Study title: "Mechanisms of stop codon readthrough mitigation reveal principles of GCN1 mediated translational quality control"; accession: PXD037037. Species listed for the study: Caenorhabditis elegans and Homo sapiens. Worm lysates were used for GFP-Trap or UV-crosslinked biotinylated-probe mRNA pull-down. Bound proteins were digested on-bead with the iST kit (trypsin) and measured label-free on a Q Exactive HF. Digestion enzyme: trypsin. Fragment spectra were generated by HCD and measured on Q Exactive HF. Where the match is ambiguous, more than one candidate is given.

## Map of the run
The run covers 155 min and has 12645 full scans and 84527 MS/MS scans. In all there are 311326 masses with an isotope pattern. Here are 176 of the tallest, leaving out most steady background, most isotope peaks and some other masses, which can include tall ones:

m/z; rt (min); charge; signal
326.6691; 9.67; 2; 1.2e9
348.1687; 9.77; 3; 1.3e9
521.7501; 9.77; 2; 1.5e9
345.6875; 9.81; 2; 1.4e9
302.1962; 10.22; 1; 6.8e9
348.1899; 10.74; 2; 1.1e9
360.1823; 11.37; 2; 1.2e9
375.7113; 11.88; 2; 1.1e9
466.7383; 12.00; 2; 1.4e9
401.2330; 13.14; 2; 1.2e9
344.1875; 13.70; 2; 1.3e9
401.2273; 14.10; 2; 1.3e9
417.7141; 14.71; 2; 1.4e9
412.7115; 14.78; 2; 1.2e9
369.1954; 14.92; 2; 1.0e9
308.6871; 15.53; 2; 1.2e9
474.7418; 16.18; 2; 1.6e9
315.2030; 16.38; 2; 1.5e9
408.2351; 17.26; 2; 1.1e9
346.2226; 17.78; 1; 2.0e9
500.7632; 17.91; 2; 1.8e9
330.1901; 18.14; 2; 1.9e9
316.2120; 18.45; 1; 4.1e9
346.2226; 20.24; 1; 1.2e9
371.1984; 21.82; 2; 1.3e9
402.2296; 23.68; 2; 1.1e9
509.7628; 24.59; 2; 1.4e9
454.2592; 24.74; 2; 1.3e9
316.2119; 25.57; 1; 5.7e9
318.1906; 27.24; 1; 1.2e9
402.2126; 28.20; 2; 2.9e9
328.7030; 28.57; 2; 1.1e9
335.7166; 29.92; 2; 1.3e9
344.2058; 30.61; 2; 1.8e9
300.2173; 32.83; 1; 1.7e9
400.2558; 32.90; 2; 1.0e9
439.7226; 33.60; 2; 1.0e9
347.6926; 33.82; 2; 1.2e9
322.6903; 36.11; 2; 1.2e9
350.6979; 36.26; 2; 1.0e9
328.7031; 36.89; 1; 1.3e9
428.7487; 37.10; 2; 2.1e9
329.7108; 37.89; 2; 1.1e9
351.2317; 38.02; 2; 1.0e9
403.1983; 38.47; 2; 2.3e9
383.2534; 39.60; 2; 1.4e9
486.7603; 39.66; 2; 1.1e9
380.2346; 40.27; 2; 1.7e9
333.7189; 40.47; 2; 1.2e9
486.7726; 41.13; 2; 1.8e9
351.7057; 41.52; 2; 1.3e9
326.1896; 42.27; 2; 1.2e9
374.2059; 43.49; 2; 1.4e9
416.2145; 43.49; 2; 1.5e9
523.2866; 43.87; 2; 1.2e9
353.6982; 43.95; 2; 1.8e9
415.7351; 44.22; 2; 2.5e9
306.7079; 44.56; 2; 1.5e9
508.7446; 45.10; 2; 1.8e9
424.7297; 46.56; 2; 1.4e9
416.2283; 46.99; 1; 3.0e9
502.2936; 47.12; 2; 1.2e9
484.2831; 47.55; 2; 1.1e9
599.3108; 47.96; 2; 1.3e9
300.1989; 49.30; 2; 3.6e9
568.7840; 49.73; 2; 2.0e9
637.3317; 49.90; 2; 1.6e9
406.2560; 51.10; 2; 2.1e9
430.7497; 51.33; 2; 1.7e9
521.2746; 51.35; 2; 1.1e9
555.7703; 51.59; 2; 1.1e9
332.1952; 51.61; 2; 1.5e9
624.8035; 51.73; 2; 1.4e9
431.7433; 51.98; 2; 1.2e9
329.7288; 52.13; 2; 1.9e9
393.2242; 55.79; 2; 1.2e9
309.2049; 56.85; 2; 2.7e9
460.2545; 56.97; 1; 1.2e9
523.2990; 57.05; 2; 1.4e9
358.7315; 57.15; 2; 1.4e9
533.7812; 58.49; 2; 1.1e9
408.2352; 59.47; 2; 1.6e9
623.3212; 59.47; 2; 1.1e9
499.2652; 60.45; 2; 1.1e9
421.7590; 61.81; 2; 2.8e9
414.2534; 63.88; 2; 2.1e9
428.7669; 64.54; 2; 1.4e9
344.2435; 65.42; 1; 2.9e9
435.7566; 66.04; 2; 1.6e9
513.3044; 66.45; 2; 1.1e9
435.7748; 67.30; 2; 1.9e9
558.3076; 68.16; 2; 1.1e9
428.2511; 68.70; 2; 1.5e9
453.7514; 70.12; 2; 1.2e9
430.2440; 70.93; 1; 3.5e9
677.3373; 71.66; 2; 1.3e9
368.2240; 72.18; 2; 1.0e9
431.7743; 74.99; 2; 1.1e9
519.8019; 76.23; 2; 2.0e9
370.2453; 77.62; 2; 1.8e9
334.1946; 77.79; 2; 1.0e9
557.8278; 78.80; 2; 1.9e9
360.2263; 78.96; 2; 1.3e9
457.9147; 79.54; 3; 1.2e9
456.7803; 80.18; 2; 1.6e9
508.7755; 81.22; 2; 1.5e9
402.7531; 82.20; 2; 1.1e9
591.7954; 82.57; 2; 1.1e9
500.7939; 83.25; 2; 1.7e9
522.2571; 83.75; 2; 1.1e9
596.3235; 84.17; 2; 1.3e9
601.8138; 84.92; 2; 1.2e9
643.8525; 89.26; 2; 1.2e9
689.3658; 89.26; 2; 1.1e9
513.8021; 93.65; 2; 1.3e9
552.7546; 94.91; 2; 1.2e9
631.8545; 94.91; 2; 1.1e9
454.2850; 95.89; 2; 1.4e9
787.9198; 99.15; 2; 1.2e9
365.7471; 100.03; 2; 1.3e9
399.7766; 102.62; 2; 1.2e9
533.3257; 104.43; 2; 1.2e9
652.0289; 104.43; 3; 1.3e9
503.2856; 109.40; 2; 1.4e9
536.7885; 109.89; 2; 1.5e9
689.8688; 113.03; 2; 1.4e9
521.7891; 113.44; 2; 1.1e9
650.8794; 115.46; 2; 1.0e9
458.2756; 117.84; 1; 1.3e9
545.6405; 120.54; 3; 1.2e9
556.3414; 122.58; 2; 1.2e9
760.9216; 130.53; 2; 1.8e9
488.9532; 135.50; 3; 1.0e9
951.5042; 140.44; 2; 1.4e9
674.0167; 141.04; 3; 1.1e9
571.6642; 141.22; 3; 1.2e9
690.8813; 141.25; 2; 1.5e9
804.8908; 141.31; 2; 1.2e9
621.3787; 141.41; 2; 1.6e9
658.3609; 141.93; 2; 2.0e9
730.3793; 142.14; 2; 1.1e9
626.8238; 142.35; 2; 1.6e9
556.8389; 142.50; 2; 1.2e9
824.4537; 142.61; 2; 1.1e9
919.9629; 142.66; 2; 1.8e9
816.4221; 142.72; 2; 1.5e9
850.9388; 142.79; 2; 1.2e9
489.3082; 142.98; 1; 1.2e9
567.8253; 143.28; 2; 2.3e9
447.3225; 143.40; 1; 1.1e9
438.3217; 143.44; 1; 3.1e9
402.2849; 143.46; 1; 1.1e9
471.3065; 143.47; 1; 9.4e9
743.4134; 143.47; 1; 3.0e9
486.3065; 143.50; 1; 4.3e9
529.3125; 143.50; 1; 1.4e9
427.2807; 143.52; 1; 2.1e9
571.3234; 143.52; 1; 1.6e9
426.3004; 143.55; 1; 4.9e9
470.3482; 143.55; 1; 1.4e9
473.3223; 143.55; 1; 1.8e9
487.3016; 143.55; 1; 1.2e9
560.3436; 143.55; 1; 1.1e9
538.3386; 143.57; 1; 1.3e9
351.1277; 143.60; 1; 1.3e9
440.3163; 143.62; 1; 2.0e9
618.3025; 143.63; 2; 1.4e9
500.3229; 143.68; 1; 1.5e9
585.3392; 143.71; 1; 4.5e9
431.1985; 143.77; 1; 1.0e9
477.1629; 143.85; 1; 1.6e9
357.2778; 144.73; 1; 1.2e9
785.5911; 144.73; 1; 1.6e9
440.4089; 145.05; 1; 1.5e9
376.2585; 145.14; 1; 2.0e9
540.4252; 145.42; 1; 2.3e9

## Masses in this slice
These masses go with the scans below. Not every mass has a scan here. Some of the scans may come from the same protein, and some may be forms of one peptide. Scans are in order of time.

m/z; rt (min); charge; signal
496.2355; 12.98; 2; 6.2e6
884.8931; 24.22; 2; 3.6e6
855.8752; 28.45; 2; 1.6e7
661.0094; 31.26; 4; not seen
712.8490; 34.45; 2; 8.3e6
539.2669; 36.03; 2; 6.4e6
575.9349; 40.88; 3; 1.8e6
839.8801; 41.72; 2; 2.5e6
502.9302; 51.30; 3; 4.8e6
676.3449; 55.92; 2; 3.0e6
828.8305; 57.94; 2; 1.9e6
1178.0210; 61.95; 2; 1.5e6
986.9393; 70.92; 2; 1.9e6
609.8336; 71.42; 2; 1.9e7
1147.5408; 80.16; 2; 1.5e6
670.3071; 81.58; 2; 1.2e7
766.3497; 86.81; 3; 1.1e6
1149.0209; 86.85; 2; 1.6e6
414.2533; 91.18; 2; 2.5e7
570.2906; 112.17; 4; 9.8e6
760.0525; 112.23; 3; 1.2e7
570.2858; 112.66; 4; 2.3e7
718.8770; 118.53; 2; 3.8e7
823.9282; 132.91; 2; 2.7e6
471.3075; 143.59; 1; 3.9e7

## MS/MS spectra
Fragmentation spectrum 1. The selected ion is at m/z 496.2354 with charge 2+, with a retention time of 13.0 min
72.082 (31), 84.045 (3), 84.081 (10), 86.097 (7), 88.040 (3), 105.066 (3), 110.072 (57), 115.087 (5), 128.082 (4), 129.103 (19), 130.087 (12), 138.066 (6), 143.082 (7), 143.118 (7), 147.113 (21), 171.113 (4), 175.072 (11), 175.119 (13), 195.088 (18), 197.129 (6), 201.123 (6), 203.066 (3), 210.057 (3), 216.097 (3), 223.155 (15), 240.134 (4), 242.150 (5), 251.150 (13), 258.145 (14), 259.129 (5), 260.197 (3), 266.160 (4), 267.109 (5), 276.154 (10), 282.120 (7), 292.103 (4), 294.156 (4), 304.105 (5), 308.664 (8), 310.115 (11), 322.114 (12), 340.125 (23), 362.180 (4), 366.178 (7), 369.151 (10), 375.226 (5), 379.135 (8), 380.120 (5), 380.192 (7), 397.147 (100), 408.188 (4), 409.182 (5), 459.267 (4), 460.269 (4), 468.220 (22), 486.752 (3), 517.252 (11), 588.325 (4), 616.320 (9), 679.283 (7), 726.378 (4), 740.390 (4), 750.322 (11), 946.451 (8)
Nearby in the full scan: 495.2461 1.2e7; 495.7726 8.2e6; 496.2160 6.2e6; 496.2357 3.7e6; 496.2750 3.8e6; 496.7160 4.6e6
Putative peptide: AAVATENC[Carbamidomethyl]R [90%]
From: TraB domain-containing protein (CELE_F38A5.2, H2KZA2)
Assignments: 72.082 is V immonium, 84.045 is E-H2O immonium, 115.087 is a2, 143.082 is b2, 175.119 is y1, 242.150 is b3, 679.283 is y5, 750.322 is y6

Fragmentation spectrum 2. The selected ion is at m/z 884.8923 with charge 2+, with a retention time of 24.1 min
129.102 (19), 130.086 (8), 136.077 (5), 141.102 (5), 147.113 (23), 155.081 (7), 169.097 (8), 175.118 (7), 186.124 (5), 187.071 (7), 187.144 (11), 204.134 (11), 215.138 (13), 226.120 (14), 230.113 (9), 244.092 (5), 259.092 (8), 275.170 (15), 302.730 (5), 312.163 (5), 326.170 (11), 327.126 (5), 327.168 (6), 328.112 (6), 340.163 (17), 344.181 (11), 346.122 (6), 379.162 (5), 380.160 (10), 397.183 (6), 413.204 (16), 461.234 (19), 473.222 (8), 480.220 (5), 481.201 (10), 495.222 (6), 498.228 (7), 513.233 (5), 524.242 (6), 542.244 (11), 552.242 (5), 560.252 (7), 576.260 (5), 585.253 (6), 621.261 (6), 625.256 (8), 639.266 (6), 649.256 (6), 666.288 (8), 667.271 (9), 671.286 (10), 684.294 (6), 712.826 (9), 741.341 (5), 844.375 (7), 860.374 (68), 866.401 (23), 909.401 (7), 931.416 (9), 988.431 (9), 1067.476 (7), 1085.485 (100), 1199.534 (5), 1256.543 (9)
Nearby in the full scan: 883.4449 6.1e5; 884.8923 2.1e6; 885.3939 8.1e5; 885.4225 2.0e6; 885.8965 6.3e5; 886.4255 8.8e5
Putative peptide: GETGPAGNPGAP[Oxidation]GNDGEAGK [70%]
From: Cuticle collagen 19 (col-19, P18835), if the peptide is right
Assignments: 129.102 is y1-H2O, 130.086 is y1-NH3, 141.102 is internal-PA-CO, 147.113 is y1, 155.081 is internal-GP, 169.097 is internal-PA, 186.124 is y2-H2O, 187.071 is b2, 204.134 is y2, 226.120 is internal-GPA, 275.170 is y3, 327.126 is b4-H2O, 327.168 is internal-TGPA, 340.163 is internal-PAGN, 461.234 is y5, 495.222 is b6-H2O, 513.233 is b6, 552.242 is b7-H2O, 576.260 is y6, 666.288 is b8-H2O, 667.271 is b8-NH3, 684.294 is b8, 712.826 is y16++, 741.341 is y17++, 860.374 is y9, 909.401 is b11, 931.416 is y10, 988.431 is y11, 1067.476 is y12-H2O, 1085.485 is y12, 1199.534 is y13, 1256.543 is y14

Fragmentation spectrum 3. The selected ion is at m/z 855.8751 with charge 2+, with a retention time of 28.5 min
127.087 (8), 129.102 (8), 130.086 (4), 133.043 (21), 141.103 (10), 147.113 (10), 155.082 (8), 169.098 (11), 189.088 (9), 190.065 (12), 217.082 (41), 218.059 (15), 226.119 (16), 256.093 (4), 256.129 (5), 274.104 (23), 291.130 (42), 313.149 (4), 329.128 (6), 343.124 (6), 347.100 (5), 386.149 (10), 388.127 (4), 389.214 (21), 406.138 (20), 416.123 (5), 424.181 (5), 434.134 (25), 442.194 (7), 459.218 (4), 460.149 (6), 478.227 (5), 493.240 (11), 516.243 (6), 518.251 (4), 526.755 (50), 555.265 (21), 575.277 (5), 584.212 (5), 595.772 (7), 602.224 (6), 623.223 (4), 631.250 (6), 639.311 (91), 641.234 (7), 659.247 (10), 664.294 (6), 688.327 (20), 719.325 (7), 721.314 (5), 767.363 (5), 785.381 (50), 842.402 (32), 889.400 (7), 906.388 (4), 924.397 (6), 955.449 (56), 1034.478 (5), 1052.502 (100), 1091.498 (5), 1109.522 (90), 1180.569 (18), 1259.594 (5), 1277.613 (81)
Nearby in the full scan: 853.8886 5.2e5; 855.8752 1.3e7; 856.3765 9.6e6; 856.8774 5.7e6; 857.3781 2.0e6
Putative peptide: SEGC[Carbamidomethyl]PAGPP[Oxidation]GPP[Oxidation]GEGGQK [90%]
From: Cuticle collagen 19 (col-19, P18835)
Assignments: 127.087 is internal-GP-CO, 129.102 is y1-H2O, 130.086 is y1-NH3, 133.043 is C(cam) immonium, 141.103 is internal-PA-CO, 147.113 is y1, 155.082 is internal-GP, 169.098 is internal-PA, 189.088 is a2, 190.065 is internal-GC[Carbamidomethyl]-CO, 217.082 is b2, 218.059 is internal-GC[Carbamidomethyl], 226.119 is internal-PAG, 256.093 is b3-H2O, 274.104 is b3, 329.128 is internal-C[Carbamidomethyl]PA, 347.100 is internal-EGC[Carbamidomethyl], 386.149 is internal-GC[Carbamidomethyl]PA, 389.214 is y4, 406.138 is a4, 416.123 is b4-H2O, 434.134 is b4, 478.227 is y10++, 493.240 is internal-PAGPP[Oxidation]G, 526.755 is y11++, 555.265 is y12++, 575.277 is y6, 584.212 is b6-H2O, 602.224 is b6, 631.250 is a7, 639.311 is y14++, 641.234 is b7-H2O, 659.247 is b7, 688.327 is y7, 719.325 is y15++, 767.363 is y8-H2O, 785.381 is y8, 842.402 is y9, 955.449 is y10, 1052.502 is y11, 1109.522 is y12, 1180.569 is y13, 1259.594 is y14-H2O, 1277.613 is y14

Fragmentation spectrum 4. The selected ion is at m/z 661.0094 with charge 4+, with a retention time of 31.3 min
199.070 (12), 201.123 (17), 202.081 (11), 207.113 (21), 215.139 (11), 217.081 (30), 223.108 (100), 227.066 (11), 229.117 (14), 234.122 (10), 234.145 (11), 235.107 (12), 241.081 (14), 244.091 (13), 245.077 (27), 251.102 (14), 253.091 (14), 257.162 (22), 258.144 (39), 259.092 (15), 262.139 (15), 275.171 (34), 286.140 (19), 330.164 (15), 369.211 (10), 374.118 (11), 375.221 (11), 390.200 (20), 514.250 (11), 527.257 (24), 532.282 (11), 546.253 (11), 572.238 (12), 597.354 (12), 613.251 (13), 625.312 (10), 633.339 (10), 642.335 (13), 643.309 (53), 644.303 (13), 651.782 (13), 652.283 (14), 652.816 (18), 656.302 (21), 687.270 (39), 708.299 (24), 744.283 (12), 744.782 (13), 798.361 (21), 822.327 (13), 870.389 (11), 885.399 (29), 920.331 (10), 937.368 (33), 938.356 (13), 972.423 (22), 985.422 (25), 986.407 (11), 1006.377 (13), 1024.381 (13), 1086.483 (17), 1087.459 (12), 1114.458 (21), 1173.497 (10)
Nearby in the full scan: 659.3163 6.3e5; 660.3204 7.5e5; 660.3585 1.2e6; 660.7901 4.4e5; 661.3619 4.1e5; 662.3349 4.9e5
Putative peptide: SYDRADNDSEDEEEDDVEHDQK picked at isotope +1 [99%]
From: Chitin-binding domain protein cbd-1 (cbd-1, O45599)
Assignments: 223.108 is a2, 251.102 is b2, 257.162 is y2-H2O, 258.144 is y2-NH3, 275.171 is y2, 374.118 is internal-EDE, 390.200 is y3, 527.257 is y4, 613.251 is y10-H2O++, 656.302 is y5, 708.299 is b6, 744.283 is y12++, 744.782 is y12++ isotope, 822.327 is b7, 870.389 is y7, 920.331 is b8-NH3, 937.368 is b8, 985.422 is y8, 1006.377 is b9-H2O, 1024.381 is b9, 1114.458 is y9

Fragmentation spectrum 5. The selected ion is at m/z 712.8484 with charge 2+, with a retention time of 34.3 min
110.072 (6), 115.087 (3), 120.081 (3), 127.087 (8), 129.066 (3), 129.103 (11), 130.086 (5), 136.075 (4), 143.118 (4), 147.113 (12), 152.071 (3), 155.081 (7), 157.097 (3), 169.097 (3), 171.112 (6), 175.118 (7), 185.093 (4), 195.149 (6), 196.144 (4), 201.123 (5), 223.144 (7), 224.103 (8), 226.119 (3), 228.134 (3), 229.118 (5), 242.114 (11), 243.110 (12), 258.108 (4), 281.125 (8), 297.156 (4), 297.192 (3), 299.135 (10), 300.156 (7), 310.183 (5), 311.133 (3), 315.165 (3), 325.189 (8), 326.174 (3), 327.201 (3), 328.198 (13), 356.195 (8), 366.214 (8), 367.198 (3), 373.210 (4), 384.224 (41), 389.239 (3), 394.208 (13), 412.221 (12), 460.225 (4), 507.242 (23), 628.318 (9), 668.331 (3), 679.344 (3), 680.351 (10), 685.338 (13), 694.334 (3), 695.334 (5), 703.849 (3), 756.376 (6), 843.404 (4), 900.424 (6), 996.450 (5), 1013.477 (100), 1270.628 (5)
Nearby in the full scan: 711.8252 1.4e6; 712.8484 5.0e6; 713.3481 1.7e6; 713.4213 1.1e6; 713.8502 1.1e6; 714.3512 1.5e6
Putative peptide: GPSGLP[Oxidation]GSAGPAGGNGR [90%]
From: Cuticle collagen 19 (col-19, P18835)
Assignments: 127.087 is a2, 129.066 is internal-AG, 143.118 is internal-GL-CO, 155.081 is b2, 157.097 is internal-PS-CO, 169.097 is internal-PA, 171.112 is internal-GL, 175.118 is y1, 185.093 is internal-PS, 224.103 is b3-H2O, 226.119 is internal-AGP, 242.114 is b3, 258.108 is internal-P[Oxidation]GS, 281.125 is b4-H2O, 297.156 is internal-AGPA, 299.135 is b4, 384.224 is a5, 394.208 is b5-H2O, 412.221 is b5, 460.225 is y5, 507.242 is y12++, 628.318 is y7, 685.338 is y8, 703.849 is precursor-H2O++, 756.376 is y9, 843.404 is y10, 900.424 is y11, 996.450 is y12-NH3, 1013.477 is y12, 1270.628 is y15

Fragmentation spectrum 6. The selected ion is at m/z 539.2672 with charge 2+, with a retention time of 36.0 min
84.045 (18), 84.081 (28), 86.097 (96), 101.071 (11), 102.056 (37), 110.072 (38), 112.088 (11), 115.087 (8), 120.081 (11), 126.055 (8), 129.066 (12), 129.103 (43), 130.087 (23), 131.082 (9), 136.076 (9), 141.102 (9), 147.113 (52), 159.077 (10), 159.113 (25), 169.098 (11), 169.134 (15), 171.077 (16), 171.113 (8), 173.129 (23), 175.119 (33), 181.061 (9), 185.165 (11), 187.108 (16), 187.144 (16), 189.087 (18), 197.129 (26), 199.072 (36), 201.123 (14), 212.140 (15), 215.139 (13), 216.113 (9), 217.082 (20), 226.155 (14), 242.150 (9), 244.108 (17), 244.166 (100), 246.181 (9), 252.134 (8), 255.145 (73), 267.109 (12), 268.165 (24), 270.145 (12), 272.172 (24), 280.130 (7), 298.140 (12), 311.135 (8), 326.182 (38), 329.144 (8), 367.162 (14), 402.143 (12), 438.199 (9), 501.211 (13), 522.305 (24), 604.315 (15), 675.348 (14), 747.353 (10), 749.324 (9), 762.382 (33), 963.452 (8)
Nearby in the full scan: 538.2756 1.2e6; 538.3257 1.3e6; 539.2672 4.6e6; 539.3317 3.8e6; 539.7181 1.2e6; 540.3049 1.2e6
Putative peptide: ESVSAC[Carbamidomethyl]TVPK [99%]
From: Chitin-binding domain protein cbd-1 (cbd-1, O45599)
Assignments: 84.045 is E-H2O immonium, 84.081 is K-NH3 immonium, 102.056 is a1, 129.103 is y1-H2O, 130.087 is y1-NH3, 147.113 is y1, 189.087 is a2, 199.072 is b2-H2O, 217.082 is b2, 226.155 is y2-H2O, 244.166 is y2, 298.140 is b3-H2O, 604.315 is y5, 675.348 is y6, 762.382 is y7

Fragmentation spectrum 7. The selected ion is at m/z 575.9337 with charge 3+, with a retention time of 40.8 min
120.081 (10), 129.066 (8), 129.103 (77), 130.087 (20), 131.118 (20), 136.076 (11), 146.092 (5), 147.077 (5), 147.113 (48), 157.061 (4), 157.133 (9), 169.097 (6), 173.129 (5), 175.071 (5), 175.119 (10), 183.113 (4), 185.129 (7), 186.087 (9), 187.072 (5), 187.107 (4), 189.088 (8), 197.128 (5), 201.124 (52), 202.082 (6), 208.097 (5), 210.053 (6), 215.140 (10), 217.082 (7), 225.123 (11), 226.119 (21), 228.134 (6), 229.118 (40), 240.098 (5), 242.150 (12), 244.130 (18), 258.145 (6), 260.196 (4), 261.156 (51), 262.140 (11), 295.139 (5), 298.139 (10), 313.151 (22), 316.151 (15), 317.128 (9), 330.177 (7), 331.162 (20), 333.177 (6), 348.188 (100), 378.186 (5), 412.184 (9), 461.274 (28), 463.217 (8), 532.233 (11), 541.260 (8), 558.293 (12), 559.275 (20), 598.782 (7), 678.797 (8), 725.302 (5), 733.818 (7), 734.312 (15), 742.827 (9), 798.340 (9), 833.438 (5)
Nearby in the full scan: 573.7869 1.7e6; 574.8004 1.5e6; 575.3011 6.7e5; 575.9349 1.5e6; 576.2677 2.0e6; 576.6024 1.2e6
Putative peptide: LQQC[Carbamidomethyl]SEDRVFSNDK [90%]
From: Chitin-binding domain protein cbd-1 (cbd-1, O45599)
Assignments: 120.081 is F immonium, 129.103 is y1-H2O, 130.087 is y1-NH3, 147.113 is y1, 225.123 is b2-NH3, 242.150 is b2, 244.130 is y2-H2O, 262.140 is y2, 463.217 is y4, 598.782 is y10++, 678.797 is y11++, 733.818 is y12-H2O++, 734.312 is y12-NH3++, 742.827 is y12++, 798.340 is y13-NH3++

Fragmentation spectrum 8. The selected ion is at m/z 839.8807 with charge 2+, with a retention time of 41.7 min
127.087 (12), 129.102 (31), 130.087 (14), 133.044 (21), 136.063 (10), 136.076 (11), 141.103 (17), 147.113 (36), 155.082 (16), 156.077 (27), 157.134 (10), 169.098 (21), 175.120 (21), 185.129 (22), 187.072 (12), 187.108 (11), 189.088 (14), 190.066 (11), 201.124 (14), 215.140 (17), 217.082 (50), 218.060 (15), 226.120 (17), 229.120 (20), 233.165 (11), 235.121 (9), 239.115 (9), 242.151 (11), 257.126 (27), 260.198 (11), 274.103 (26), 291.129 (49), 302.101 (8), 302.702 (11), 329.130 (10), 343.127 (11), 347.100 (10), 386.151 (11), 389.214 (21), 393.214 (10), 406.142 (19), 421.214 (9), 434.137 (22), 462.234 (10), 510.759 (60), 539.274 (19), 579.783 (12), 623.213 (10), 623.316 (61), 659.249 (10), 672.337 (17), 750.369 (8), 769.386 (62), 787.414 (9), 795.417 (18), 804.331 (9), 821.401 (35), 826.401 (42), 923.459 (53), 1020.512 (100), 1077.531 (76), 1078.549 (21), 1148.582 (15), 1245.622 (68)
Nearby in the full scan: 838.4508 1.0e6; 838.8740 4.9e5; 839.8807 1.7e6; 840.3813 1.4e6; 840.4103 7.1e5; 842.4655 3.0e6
Against scan 3, the neutral mass is about 31.99 Da lighter. Shared peaks include that scan's b2, b3, b4, b7, y1 and y4. Shifted by that mass, divided by the ion's charge: that scan's y10 to 923.459, y10++ to 462.234, y11 to 1020.512, y11++ to 510.759, y12 to 1077.531.
Putative peptide: SEGC[Carbamidomethyl]PAGPPGPPGEGGQK [99%]
From: Cuticle collagen 19 (col-19, P18835)
Assignments: 127.087 is internal-GP-CO, 129.102 is y1-H2O, 130.087 is y1-NH3, 133.044 is C(cam) immonium, 141.103 is internal-PA-CO, 147.113 is y1, 155.082 is internal-GP, 169.098 is internal-PA, 187.072 is internal-EG, 189.088 is a2, 190.066 is internal-GC[Carbamidomethyl]-CO, 217.082 is b2, 218.060 is internal-GC[Carbamidomethyl], 226.120 is internal-PAG, 274.103 is b3, 329.130 is internal-C[Carbamidomethyl]PA, 347.100 is internal-EGC[Carbamidomethyl], 386.151 is internal-GC[Carbamidomethyl]PA, 389.214 is y4, 406.142 is a4, 434.137 is b4, 462.234 is y10++, 510.759 is y11++, 539.274 is y12++, 623.316 is y14++, 659.249 is b7, 672.337 is y7, 769.386 is y8, 826.401 is y9, 923.459 is y10, 1020.512 is y11, 1077.531 is y12, 1148.582 is y13, 1245.622 is y14

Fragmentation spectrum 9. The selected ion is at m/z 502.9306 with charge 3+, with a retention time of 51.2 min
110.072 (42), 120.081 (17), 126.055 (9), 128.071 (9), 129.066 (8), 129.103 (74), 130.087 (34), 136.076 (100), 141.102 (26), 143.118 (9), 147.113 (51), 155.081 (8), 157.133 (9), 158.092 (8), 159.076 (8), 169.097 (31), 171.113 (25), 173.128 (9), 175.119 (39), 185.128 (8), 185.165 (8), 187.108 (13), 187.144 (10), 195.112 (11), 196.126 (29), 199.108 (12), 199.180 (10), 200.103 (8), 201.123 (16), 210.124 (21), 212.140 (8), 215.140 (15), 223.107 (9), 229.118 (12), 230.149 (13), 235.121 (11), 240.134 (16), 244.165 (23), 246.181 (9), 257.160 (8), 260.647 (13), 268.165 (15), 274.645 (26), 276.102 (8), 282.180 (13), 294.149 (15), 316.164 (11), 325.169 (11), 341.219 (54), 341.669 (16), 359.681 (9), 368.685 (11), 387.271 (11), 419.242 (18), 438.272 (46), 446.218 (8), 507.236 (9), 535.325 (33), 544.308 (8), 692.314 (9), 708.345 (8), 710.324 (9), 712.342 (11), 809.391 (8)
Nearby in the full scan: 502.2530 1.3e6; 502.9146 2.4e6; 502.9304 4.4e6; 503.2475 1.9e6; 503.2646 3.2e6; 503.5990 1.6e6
Putative peptide: TPPHNYVYPPPPK [99%]
From: PB1 domain-containing protein (hpo-35, Q93726)
Assignments: 110.072 is H immonium, 129.103 is y1-H2O, 130.087 is y1-NH3, 136.076 is Y immonium, 147.113 is y1, 171.113 is y3++, 199.108 is b2, 244.165 is y2, 268.165 is y5++, 341.219 is y3, 438.272 is y4, 446.218 is internal-PPHN, 535.325 is y5, 692.314 is b6-H2O, 708.345 is internal-PPHNYV, 710.324 is b6, 809.391 is b7

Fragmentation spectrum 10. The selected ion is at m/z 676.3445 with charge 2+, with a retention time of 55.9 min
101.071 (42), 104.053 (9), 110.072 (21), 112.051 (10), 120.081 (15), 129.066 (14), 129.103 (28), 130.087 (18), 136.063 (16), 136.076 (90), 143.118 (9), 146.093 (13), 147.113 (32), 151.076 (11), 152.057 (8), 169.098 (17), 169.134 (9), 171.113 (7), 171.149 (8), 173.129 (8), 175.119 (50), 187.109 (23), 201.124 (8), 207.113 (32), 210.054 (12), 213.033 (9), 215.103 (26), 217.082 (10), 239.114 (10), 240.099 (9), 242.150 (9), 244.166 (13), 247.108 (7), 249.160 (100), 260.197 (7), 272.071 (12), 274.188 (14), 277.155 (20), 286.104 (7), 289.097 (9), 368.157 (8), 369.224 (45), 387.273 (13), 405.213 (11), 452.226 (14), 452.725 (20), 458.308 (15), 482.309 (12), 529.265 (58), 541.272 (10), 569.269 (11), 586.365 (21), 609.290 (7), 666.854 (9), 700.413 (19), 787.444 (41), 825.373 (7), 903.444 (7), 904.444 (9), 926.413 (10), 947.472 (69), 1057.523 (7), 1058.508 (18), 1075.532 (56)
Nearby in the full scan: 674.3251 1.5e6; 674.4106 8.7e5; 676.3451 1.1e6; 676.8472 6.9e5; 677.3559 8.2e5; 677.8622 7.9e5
Putative peptide: YIQC[Carbamidomethyl]SNGAAIVR [99%]
From: Chitin-binding domain protein cbd-1 (cbd-1, O45599)
Assignments: 101.071 is Q immonium, 129.066 is internal-GA, 136.076 is Y immonium, 175.119 is y1, 242.150 is internal-IQ, 249.160 is a2, 274.188 is y2, 277.155 is b2, 289.097 is internal-QC[Carbamidomethyl], 387.273 is y3, 405.213 is b3, 458.308 is y4, 529.265 is y10-H2O++, 586.365 is y6, 700.413 is y7, 787.444 is y8, 947.472 is y9, 1057.523 is y10-H2O, 1058.508 is y10-NH3, 1075.532 is y10

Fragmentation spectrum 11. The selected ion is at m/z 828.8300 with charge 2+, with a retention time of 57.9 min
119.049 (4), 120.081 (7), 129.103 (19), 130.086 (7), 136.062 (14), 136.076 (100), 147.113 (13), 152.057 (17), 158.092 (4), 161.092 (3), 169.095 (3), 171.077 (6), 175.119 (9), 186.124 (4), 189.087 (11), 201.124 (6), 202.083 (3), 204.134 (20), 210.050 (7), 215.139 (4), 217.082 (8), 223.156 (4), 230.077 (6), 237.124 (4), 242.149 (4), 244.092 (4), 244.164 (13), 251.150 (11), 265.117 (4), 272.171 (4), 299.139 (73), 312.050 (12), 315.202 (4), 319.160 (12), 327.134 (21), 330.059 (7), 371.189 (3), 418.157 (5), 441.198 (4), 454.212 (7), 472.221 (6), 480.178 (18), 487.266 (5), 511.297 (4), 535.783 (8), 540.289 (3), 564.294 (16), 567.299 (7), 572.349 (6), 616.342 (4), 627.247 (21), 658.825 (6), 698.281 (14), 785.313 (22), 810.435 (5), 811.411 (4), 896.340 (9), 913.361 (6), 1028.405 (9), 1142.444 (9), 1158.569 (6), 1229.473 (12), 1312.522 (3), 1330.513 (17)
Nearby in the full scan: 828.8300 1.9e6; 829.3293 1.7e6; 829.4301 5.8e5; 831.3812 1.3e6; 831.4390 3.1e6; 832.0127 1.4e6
Putative peptide: no confident match

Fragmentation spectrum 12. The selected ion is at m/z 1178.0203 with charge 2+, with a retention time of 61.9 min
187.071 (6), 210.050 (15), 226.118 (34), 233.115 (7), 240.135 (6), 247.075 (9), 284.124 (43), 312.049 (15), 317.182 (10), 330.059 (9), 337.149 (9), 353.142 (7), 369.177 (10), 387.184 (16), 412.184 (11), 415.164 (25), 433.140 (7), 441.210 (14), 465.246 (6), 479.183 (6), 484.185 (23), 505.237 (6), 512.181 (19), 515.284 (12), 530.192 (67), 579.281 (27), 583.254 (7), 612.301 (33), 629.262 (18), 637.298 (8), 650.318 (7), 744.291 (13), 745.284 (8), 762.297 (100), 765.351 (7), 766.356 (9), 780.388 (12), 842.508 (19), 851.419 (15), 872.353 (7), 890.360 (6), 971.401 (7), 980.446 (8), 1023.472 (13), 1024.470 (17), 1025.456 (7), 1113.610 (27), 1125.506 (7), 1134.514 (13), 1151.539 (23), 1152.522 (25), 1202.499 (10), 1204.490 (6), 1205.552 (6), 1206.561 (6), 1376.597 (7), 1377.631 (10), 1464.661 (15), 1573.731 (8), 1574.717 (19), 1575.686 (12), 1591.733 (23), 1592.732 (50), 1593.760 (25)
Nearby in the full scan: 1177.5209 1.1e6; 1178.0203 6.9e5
Putative peptide: KEEPQPAAGDQ[Deamidated]PQSQPGEMDVD picked at isotope +1 [75%] / KEEPQPAAGDQPQSQPGEMDVD picked at isotope +2 [10%]
The 1 Da shift has two readings: isotope or deamidation.
From: Heat shock protein 110 (hsp-110, Q05036)
Assignments for the first candidate: 233.115 is y2, 240.135 is b2-H2O, 284.124 is internal-PGE, 369.177 is b3-H2O, 387.184 is b3, 412.184 is internal-QPGE, 415.164 is internal-PGEM, 433.140 is internal-GEMD, 441.210 is internal-PQSQ, 465.246 is internal-PQPAA, 479.183 is y4, 530.192 is internal-PGEMD, 612.301 is b5, 629.262 is internal-PGEMDV, 744.291 is y7-H2O, 762.297 is y7, 780.388 is b7, 851.419 is b8, 872.353 is y8-H2O, 890.360 is y8, 1023.472 is b10, 1024.470 is b10 isotope, 1134.514 is b11-H2O, 1152.522 is b11, 1202.499 is y11, 1377.631 is b13, 1464.661 is b14, 1574.717 is b15-H2O, 1575.686 is b15-NH3, 1592.732 is b15

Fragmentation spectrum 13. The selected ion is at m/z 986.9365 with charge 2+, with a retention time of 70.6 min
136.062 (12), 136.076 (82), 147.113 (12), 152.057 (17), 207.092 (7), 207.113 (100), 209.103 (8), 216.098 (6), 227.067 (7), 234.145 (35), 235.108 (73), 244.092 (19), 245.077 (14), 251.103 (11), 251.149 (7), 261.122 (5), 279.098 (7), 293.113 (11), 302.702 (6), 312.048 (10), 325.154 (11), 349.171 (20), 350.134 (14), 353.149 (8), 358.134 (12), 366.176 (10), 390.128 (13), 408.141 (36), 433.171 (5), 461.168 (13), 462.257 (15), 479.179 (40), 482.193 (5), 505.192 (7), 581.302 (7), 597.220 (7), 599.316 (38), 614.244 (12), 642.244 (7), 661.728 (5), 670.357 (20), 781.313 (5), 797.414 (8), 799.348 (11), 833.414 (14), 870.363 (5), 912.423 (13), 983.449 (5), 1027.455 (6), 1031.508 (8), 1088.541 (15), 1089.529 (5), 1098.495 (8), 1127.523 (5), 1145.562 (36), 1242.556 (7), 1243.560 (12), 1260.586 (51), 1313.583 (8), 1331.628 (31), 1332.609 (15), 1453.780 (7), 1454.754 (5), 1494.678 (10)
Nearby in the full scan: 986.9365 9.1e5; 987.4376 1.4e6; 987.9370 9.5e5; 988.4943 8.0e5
Putative peptide: AYEDYAN[Deamidated]GGPTYAHLDSK [98%]
From: Heat shock protein 110 (hsp-110, Q05036)
Assignments: 136.076 is Y immonium, 147.113 is y1, 207.113 is a2, 209.103 is internal-AH, 227.067 is internal-ED-H2O, 234.145 is y2, 235.108 is b2, 244.092 is internal-AN[Deamidated]G, 245.077 is internal-ED, 251.103 is internal-DY-CO, 251.149 is internal-HL, 279.098 is internal-DY, 293.113 is internal-YE, 349.171 is y3, 350.134 is internal-DYA, 366.176 is internal-HLD, 390.128 is internal-YED-H2O, 408.141 is internal-YED, 461.168 is b4-H2O, 462.257 is y4, 479.179 is b4, 581.302 is y5-H2O, 599.316 is y5, 614.244 is a5, 642.244 is b5, 670.357 is y6, 833.414 is y7, 870.363 is b16++, 1031.508 is y9, 1088.541 is y10, 1145.562 is y11, 1243.560 is y12-NH3, 1260.586 is y12, 1331.628 is y13, 1494.678 is y14

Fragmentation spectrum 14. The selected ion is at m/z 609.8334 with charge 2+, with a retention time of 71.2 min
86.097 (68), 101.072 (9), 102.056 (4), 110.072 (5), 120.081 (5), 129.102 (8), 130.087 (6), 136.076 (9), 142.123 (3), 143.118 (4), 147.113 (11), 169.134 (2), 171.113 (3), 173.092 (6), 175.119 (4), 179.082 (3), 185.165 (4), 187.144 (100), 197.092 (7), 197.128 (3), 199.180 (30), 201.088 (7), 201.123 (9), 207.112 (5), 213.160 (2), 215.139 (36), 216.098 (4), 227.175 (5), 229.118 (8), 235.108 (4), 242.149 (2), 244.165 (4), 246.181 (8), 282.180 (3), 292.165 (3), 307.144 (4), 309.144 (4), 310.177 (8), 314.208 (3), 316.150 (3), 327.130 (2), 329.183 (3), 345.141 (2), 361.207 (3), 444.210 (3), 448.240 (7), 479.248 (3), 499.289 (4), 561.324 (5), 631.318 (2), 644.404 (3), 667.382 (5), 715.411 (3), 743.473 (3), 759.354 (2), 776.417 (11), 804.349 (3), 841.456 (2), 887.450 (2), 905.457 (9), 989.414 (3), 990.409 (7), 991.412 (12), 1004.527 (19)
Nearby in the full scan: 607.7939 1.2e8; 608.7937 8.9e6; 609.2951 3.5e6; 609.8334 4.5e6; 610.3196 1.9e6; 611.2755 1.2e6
Putative peptide: TIVESQLSDVK [99%]
From: Heat shock protein 110 (hsp-110, Q05036)
Assignments: 86.097 is L/I immonium, 101.072 is Q immonium, 102.056 is E immonium, 129.102 is y1-H2O, 130.087 is y1-NH3, 147.113 is y1, 185.165 is internal-IV-CO, 187.144 is a2, 197.128 is b2-H2O, 201.123 is internal-LS, 213.160 is internal-IV, 215.139 is b2, 216.098 is internal-SQ, 229.118 is internal-VE, 242.149 is internal-QL, 246.181 is y2, 314.208 is b3, 316.150 is internal-VES, 327.130 is internal-ESQ-H2O, 329.183 is internal-SQL, 345.141 is internal-ESQ, 361.207 is y3, 444.210 is internal-VESQ, 448.240 is y4, 561.324 is y5, 776.417 is y7, 887.450 is y8-H2O, 905.457 is y8, 1004.527 is y9

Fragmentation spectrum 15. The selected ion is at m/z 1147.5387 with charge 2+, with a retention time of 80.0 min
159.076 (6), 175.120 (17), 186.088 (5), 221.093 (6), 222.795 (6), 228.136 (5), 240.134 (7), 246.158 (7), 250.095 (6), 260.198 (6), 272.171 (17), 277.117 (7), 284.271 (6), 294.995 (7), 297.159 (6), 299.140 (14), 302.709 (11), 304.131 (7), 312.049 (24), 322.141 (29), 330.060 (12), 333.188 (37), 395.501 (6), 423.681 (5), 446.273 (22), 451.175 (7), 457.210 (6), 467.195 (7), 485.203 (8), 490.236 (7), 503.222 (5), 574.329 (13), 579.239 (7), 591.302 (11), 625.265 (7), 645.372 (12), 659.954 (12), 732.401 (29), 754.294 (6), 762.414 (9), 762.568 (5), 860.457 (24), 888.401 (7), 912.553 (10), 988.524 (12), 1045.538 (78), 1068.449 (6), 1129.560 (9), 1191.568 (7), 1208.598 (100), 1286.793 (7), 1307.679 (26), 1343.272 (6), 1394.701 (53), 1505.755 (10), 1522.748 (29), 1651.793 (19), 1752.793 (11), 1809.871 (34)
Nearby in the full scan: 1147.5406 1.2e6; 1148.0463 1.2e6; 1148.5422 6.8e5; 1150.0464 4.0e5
Putative peptide: SAYYGTEQSVYGQQSAQISAR [99%]
From: Chitin-binding domain protein cbd-1 (cbd-1, O45599)
Assignments: 159.076 is b2, 175.120 is y1, 186.088 is internal-GQ, 221.093 is internal-YG, 246.158 is y2, 304.131 is b3-H2O, 322.141 is b3, 333.188 is y3, 446.273 is y4, 457.210 is a4, 467.195 is b4-H2O, 485.203 is b4, 574.329 is y5, 625.265 is b6-H2O, 645.372 is y6, 732.401 is y7, 754.294 is b7-H2O, 860.457 is y8, 988.524 is y9, 1045.538 is y10, 1068.449 is b10-H2O, 1191.568 is y11-NH3, 1208.598 is y11, 1307.679 is y12, 1394.701 is y13, 1505.755 is y14-NH3, 1522.748 is y14, 1651.793 is y15, 1809.871 is y17

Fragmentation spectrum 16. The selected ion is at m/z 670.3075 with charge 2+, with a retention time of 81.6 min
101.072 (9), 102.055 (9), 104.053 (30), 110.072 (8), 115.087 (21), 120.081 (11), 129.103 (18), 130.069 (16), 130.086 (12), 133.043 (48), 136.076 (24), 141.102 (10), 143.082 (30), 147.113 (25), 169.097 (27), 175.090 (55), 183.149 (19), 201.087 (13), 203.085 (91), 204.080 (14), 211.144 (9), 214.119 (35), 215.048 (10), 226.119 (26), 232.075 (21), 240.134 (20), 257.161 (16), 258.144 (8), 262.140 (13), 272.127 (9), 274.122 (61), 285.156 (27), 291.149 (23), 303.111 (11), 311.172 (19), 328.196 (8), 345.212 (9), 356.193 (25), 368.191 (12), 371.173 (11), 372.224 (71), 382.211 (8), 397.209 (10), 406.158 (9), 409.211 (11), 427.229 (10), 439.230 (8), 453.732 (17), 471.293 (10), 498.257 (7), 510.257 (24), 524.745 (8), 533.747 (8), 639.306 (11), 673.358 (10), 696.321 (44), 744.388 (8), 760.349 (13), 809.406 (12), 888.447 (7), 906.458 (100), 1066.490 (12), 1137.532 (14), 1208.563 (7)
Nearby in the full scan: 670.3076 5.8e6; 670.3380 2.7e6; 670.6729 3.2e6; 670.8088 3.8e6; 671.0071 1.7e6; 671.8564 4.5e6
Putative peptide: MAAC[Carbamidomethyl]PIGETFDK [99%]
From: Chitin-binding domain protein cbd-1 (cbd-1, O45599)
Assignments: 102.055 is E immonium, 104.053 is M immonium, 115.087 is internal-AA-CO, 120.081 is F immonium, 129.103 is y1-H2O, 130.086 is y1-NH3, 133.043 is C(cam) immonium, 143.082 is internal-AA, 147.113 is y1, 175.090 is a2, 183.149 is internal-PI-CO, 203.085 is b2, 204.080 is internal-AC[Carbamidomethyl]-CO, 211.144 is internal-PI, 232.075 is internal-AC[Carbamidomethyl], 262.140 is y2, 274.122 is b3, 303.111 is internal-AAC[Carbamidomethyl], 371.173 is internal-C[Carbamidomethyl]PI, 397.209 is internal-PIGE, 409.211 is y3, 453.732 is y8++, 498.257 is internal-PIGET, 510.257 is y4, 524.745 is y9-H2O++, 533.747 is y9++, 696.321 is y6, 809.406 is y7, 888.447 is y8-H2O, 906.458 is y8, 1066.490 is y9, 1137.532 is y10, 1208.563 is y11

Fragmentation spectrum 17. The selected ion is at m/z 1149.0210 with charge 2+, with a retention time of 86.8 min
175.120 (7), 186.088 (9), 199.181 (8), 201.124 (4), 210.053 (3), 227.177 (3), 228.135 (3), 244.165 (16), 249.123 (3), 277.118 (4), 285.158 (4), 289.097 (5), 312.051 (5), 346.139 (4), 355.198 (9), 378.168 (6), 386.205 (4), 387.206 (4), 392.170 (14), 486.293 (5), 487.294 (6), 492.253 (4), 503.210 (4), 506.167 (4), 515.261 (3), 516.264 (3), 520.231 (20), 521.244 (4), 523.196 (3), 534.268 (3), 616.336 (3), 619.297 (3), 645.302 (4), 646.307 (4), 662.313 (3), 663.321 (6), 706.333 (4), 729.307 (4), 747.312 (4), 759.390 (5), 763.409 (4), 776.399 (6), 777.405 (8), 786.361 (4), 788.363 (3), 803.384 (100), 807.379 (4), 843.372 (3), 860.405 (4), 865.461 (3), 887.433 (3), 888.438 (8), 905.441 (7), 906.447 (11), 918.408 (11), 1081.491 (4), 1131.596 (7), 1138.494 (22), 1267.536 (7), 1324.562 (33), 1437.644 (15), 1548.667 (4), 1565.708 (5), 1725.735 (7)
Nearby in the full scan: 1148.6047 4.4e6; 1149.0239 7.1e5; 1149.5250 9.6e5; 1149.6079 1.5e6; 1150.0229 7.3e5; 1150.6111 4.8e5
Putative peptide: LISSGNC[Carbamidomethyl]QLGEGYDPSVQGC[Carbamidomethyl]R [99%]
From: Chitin-binding domain protein cbd-1 (cbd-1, O45599)
Assignments: 175.120 is y1, 186.088 is internal-QG, 199.181 is a2, 201.124 is internal-IS, 227.177 is b2, 228.135 is internal-VQ, 285.158 is internal-VQG, 289.097 is internal-C[Carbamidomethyl]Q, 346.139 is internal-SSGN, 392.170 is y3, 503.210 is y4-NH3, 520.231 is y4, 619.297 is y5, 706.333 is y6, 786.361 is y7-NH3, 803.384 is y7, 843.372 is b8-NH3, 860.405 is b8, 918.408 is y8, 1081.491 is y9, 1138.494 is y10, 1267.536 is y11, 1324.562 is y12, 1437.644 is y13, 1548.667 is y14-NH3, 1565.708 is y14, 1725.735 is y15

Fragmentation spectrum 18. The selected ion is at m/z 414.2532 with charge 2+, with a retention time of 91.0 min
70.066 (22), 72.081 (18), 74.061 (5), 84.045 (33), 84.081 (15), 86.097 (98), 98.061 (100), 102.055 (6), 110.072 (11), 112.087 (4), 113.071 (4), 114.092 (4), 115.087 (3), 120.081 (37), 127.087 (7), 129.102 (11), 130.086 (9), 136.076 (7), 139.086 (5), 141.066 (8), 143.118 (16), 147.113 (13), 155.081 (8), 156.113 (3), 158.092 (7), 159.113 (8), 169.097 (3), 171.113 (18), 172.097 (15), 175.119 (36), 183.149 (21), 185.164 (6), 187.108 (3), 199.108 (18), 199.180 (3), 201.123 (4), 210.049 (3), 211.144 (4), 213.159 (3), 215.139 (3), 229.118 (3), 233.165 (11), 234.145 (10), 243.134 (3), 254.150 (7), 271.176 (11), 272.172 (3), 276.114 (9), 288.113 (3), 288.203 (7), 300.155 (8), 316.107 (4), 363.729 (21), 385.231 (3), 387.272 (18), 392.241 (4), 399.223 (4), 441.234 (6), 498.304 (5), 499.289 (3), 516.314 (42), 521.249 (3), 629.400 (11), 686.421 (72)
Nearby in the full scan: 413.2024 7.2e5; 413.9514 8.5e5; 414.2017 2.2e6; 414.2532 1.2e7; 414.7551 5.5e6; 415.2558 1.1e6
Putative peptide: TPIEVLR [60%] / TPEIVLR [15%]
These differ by one swap of neighbours.
Assignments for the first candidate: 70.066 is P immonium, 72.081 is V immonium, 74.061 is a1, 84.045 is E-H2O immonium, 86.097 is L/I immonium, 102.055 is E immonium, 112.087 is R-NH3 immonium, 158.092 is y1-NH3, 171.113 is a2, 175.119 is y1, 199.108 is b2, 271.176 is y2-NH3, 288.203 is y2, 363.729 is y6++, 387.272 is y3, 441.234 is b4, 498.304 is y4-H2O, 499.289 is y4-NH3, 516.314 is y4, 629.400 is y5

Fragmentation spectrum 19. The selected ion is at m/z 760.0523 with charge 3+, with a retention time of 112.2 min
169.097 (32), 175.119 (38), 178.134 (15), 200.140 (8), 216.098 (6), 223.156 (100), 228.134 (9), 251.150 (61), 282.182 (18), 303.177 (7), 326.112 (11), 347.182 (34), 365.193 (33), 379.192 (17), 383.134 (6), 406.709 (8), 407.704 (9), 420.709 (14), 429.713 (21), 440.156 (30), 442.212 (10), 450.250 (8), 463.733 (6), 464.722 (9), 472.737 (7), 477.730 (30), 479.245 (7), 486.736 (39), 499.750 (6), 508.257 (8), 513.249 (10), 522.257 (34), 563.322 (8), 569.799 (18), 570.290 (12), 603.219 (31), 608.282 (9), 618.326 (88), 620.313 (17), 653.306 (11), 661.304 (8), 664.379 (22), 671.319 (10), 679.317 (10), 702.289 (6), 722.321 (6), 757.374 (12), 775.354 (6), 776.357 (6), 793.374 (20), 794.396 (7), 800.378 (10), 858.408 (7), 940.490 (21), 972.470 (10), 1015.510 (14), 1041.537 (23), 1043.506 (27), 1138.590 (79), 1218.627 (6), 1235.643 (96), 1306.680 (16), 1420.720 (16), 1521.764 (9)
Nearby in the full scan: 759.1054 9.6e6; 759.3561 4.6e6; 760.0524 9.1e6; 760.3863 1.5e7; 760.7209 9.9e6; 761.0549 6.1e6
Putative peptide: HINPTGHTNAPPTFETLFGAR [99%]
From: Cuticle collagen 19 (col-19, P18835)
Assignments: 169.097 is internal-AP, 175.119 is y1, 200.140 is internal-IN-CO, 216.098 is internal-TN, 223.156 is a2, 228.134 is internal-IN, 251.150 is b2, 303.177 is y3, 347.182 is b3-H2O, 365.193 is b3, 379.192 is b7++, 420.709 is b8-H2O++, 429.713 is b8++, 450.250 is y4, 477.730 is b9-H2O++, 486.736 is b9++, 513.249 is b10-H2O++, 522.257 is b10++, 569.799 is y10++, 608.282 is internal-PTGHTN, 618.326 is y11++, 620.313 is b6, 664.379 is y6, 757.374 is b7, 940.490 is y8, 972.470 is b9, 1015.510 is a10, 1041.537 is y9, 1043.506 is b10, 1138.590 is y10, 1218.627 is y11-NH3, 1235.643 is y11, 1306.680 is y12, 1420.720 is y13, 1521.764 is y14

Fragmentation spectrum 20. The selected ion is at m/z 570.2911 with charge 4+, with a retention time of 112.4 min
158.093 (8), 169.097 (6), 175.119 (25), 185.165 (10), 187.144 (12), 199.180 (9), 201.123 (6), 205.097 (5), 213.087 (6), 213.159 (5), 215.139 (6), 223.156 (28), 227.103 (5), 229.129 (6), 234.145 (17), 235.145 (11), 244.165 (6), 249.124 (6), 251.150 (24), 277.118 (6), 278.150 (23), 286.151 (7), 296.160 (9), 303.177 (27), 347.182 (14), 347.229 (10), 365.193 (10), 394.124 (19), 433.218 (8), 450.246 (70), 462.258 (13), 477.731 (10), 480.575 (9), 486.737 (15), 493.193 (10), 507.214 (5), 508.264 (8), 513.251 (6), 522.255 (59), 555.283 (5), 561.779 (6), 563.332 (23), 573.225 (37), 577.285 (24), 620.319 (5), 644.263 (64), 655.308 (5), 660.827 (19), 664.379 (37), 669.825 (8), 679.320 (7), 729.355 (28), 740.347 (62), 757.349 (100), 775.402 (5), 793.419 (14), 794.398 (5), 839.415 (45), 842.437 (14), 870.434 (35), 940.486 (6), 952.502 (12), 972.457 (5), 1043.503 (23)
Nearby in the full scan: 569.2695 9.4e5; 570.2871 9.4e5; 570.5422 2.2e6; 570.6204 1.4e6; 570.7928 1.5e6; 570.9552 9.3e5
Same neutral mass as scan 19, in a different charge state and at about the same time. The peaks in common include scan 19's b9++, b10, b10++, y1, y3, y4, y6 and y8.
Putative peptide: HINPTGHTNAPPTFETLFGAR [99%]
From: Cuticle collagen 19 (col-19, P18835)
Assignments: 158.093 is y1-NH3, 169.097 is internal-AP, 175.119 is y1, 187.144 is internal-TL-CO, 205.097 is internal-FG, 215.139 is internal-TL, 223.156 is a2, 229.129 is y2-NH3, 249.124 is internal-TF, 251.150 is b2, 277.118 is internal-FE, 278.150 is internal-PPT-H2O, 286.151 is y3-NH3, 296.160 is internal-PPT, 303.177 is y3, 347.182 is b3-H2O, 365.193 is b3, 433.218 is y4-NH3, 450.246 is y4, 477.731 is b9-H2O++, 486.737 is b9++, 513.251 is b10-H2O++, 522.255 is b10++, 561.779 is b11-H2O++, 563.332 is y5, 620.319 is b6, 660.827 is b13-H2O++, 664.379 is y6, 669.825 is b13++, 740.347 is b7-NH3, 793.419 is y7, 940.486 is y8, 972.457 is b9, 1043.503 is b10

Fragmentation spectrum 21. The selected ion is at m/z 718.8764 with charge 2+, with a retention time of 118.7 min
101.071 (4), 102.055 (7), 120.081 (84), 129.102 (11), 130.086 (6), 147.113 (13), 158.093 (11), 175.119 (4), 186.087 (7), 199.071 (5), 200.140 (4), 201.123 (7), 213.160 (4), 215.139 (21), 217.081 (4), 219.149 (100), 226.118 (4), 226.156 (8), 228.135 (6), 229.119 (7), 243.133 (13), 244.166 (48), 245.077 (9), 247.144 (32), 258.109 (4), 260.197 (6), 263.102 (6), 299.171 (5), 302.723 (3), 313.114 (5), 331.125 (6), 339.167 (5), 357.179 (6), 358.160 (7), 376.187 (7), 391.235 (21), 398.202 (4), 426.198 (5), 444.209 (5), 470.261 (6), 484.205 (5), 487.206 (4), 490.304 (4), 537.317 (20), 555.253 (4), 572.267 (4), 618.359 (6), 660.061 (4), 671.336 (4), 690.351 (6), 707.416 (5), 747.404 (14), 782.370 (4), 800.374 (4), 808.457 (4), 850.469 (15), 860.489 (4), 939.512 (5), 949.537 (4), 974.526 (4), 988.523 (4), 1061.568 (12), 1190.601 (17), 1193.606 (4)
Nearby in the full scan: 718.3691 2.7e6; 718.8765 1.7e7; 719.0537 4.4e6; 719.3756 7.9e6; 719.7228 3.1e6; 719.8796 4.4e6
Putative peptide: FVESNIEQVFPK [99%]
From: Chitin-binding domain protein cbd-1 (cbd-1, O45599)
Assignments: 101.071 is Q immonium, 102.055 is E immonium, 120.081 is F immonium, 129.102 is y1-H2O, 130.086 is y1-NH3, 147.113 is y1, 199.071 is internal-ES-H2O, 200.140 is internal-NI-CO, 201.123 is internal-VE-CO, 215.139 is internal-IE-CO, 217.081 is internal-ES, 219.149 is a2, 226.156 is y2-H2O, 228.135 is internal-NI, 229.119 is internal-VE, 243.133 is internal-IE, 244.166 is y2, 247.144 is b2, 258.109 is internal-EQ, 313.114 is internal-ESN-H2O, 331.125 is internal-ESN, 339.167 is internal-NIE-H2O, 357.179 is internal-NIE, 376.187 is b3, 391.235 is y3, 444.209 is internal-ESNI, 470.261 is internal-IEQV, 490.304 is y4, 618.359 is y5, 690.351 is b6, 747.404 is y6, 860.489 is y7, 974.526 is y8, 1061.568 is y9, 1190.601 is y10

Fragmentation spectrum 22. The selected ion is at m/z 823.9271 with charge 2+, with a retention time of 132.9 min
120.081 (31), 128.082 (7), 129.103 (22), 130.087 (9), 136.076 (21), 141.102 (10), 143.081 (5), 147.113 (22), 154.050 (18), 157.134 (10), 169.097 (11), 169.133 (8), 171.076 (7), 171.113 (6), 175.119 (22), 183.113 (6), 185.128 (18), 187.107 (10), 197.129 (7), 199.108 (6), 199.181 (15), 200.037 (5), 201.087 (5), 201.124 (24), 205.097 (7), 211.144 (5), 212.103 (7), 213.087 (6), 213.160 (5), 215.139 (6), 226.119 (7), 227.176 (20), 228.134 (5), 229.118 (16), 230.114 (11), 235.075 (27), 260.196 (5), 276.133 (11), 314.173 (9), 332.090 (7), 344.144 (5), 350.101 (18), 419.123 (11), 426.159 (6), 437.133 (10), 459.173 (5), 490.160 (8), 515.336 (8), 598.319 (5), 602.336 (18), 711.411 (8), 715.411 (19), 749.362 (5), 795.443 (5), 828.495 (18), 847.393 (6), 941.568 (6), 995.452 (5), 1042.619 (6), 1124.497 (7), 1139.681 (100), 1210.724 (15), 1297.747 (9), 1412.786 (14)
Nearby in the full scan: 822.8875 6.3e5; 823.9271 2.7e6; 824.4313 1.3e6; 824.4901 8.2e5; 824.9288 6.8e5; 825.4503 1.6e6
Putative peptide: SM[Oxidation]DSAPTLIAEQLVR [99%]
From: PB1 domain-containing protein (hpo-35, Q93726)
Assignments: 171.076 is b2-CH4SO, 175.119 is y1, 235.075 is b2, 314.173 is internal-IAE, 332.090 is b3-H2O, 350.101 is b3, 419.123 is b4-H2O, 437.133 is b4, 490.160 is b5-H2O, 515.336 is y4, 715.411 is y6, 828.495 is y7, 1042.619 is y9, 1139.681 is y10, 1210.724 is y11, 1297.747 is y12, 1412.786 is y13

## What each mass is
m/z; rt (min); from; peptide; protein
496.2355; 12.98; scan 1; AAVATENC[Carbamidomethyl]R; TraB domain-containing protein (H2KZA2)
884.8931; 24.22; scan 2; GETGPAGNPGAP[Oxidation]GNDGEAGK (uncertain); col-19, if the peptide is right
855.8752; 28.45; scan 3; SEGC[Carbamidomethyl]PAGPP[Oxidation]GPP[Oxidation]GEGGQK; col-19
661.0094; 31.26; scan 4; SYDRADNDSEDEEEDDVEHDQK picked at isotope +1; cbd-1
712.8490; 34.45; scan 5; GPSGLP[Oxidation]GSAGPAGGNGR; col-19
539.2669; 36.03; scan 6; ESVSAC[Carbamidomethyl]TVPK; cbd-1
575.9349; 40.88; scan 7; LQQC[Carbamidomethyl]SEDRVFSNDK; cbd-1
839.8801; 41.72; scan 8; SEGC[Carbamidomethyl]PAGPPGPPGEGGQK; col-19
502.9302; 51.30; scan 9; TPPHNYVYPPPPK; hpo-35
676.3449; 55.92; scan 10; YIQC[Carbamidomethyl]SNGAAIVR; cbd-1
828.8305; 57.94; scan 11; no label; -
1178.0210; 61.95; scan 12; KEEPQPAAGDQ[Deamidated]PQSQPGEMDVD picked at isotope +1 (uncertain); hsp-110
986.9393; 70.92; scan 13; AYEDYAN[Deamidated]GGPTYAHLDSK; hsp-110
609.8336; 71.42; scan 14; TIVESQLSDVK; hsp-110
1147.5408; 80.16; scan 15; SAYYGTEQSVYGQQSAQISAR; cbd-1
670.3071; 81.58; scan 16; MAAC[Carbamidomethyl]PIGETFDK; cbd-1
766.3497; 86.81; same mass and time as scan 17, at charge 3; LISSGNC[Carbamidomethyl]QLGEGYDPSVQGC[Carbamidomethyl]R; cbd-1
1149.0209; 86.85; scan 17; LISSGNC[Carbamidomethyl]QLGEGYDPSVQGC[Carbamidomethyl]R; cbd-1
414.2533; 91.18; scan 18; TPIEVLR (uncertain); -
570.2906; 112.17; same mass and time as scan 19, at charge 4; HINPTGHTNAPPTFETLFGAR; col-19
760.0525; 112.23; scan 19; HINPTGHTNAPPTFETLFGAR; col-19
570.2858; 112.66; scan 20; HINPTGHTNAPPTFETLFGAR; col-19
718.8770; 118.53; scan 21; FVESNIEQVFPK; cbd-1
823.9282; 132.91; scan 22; SM[Oxidation]DSAPTLIAEQLVR; hpo-35
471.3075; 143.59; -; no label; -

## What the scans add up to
- Scans 3, 5, 8, 19 and 20: 3 peptides of Cuticle collagen 19 (col-19, P18835). These scans cover residues 59-79, 95-112 and 153-169 of its 289 residues. Scan 2 may belong here too.
- Scans 4, 6, 7, 10, 15, 16, 17 and 21: 8 peptides of Chitin-binding domain protein cbd-1 (cbd-1, O45599). These scans cover residues 493-504, 541-561, 598-609, 708-719, 910-930, 1010-1031, 1136-1149 and 1156-1165 of its 1319 residues.
- Scans 9 and 22: 2 peptides of PB1 domain-containing protein (hpo-35, Q93726). These scans cover residues 279-293 and 672-684 of its 738 residues.
- Scans 12, 13 and 14: 3 peptides of Heat shock protein 110 (hsp-110, Q05036). These scans cover residues 127-137, 671-688 and 755-776 of its 776 residues.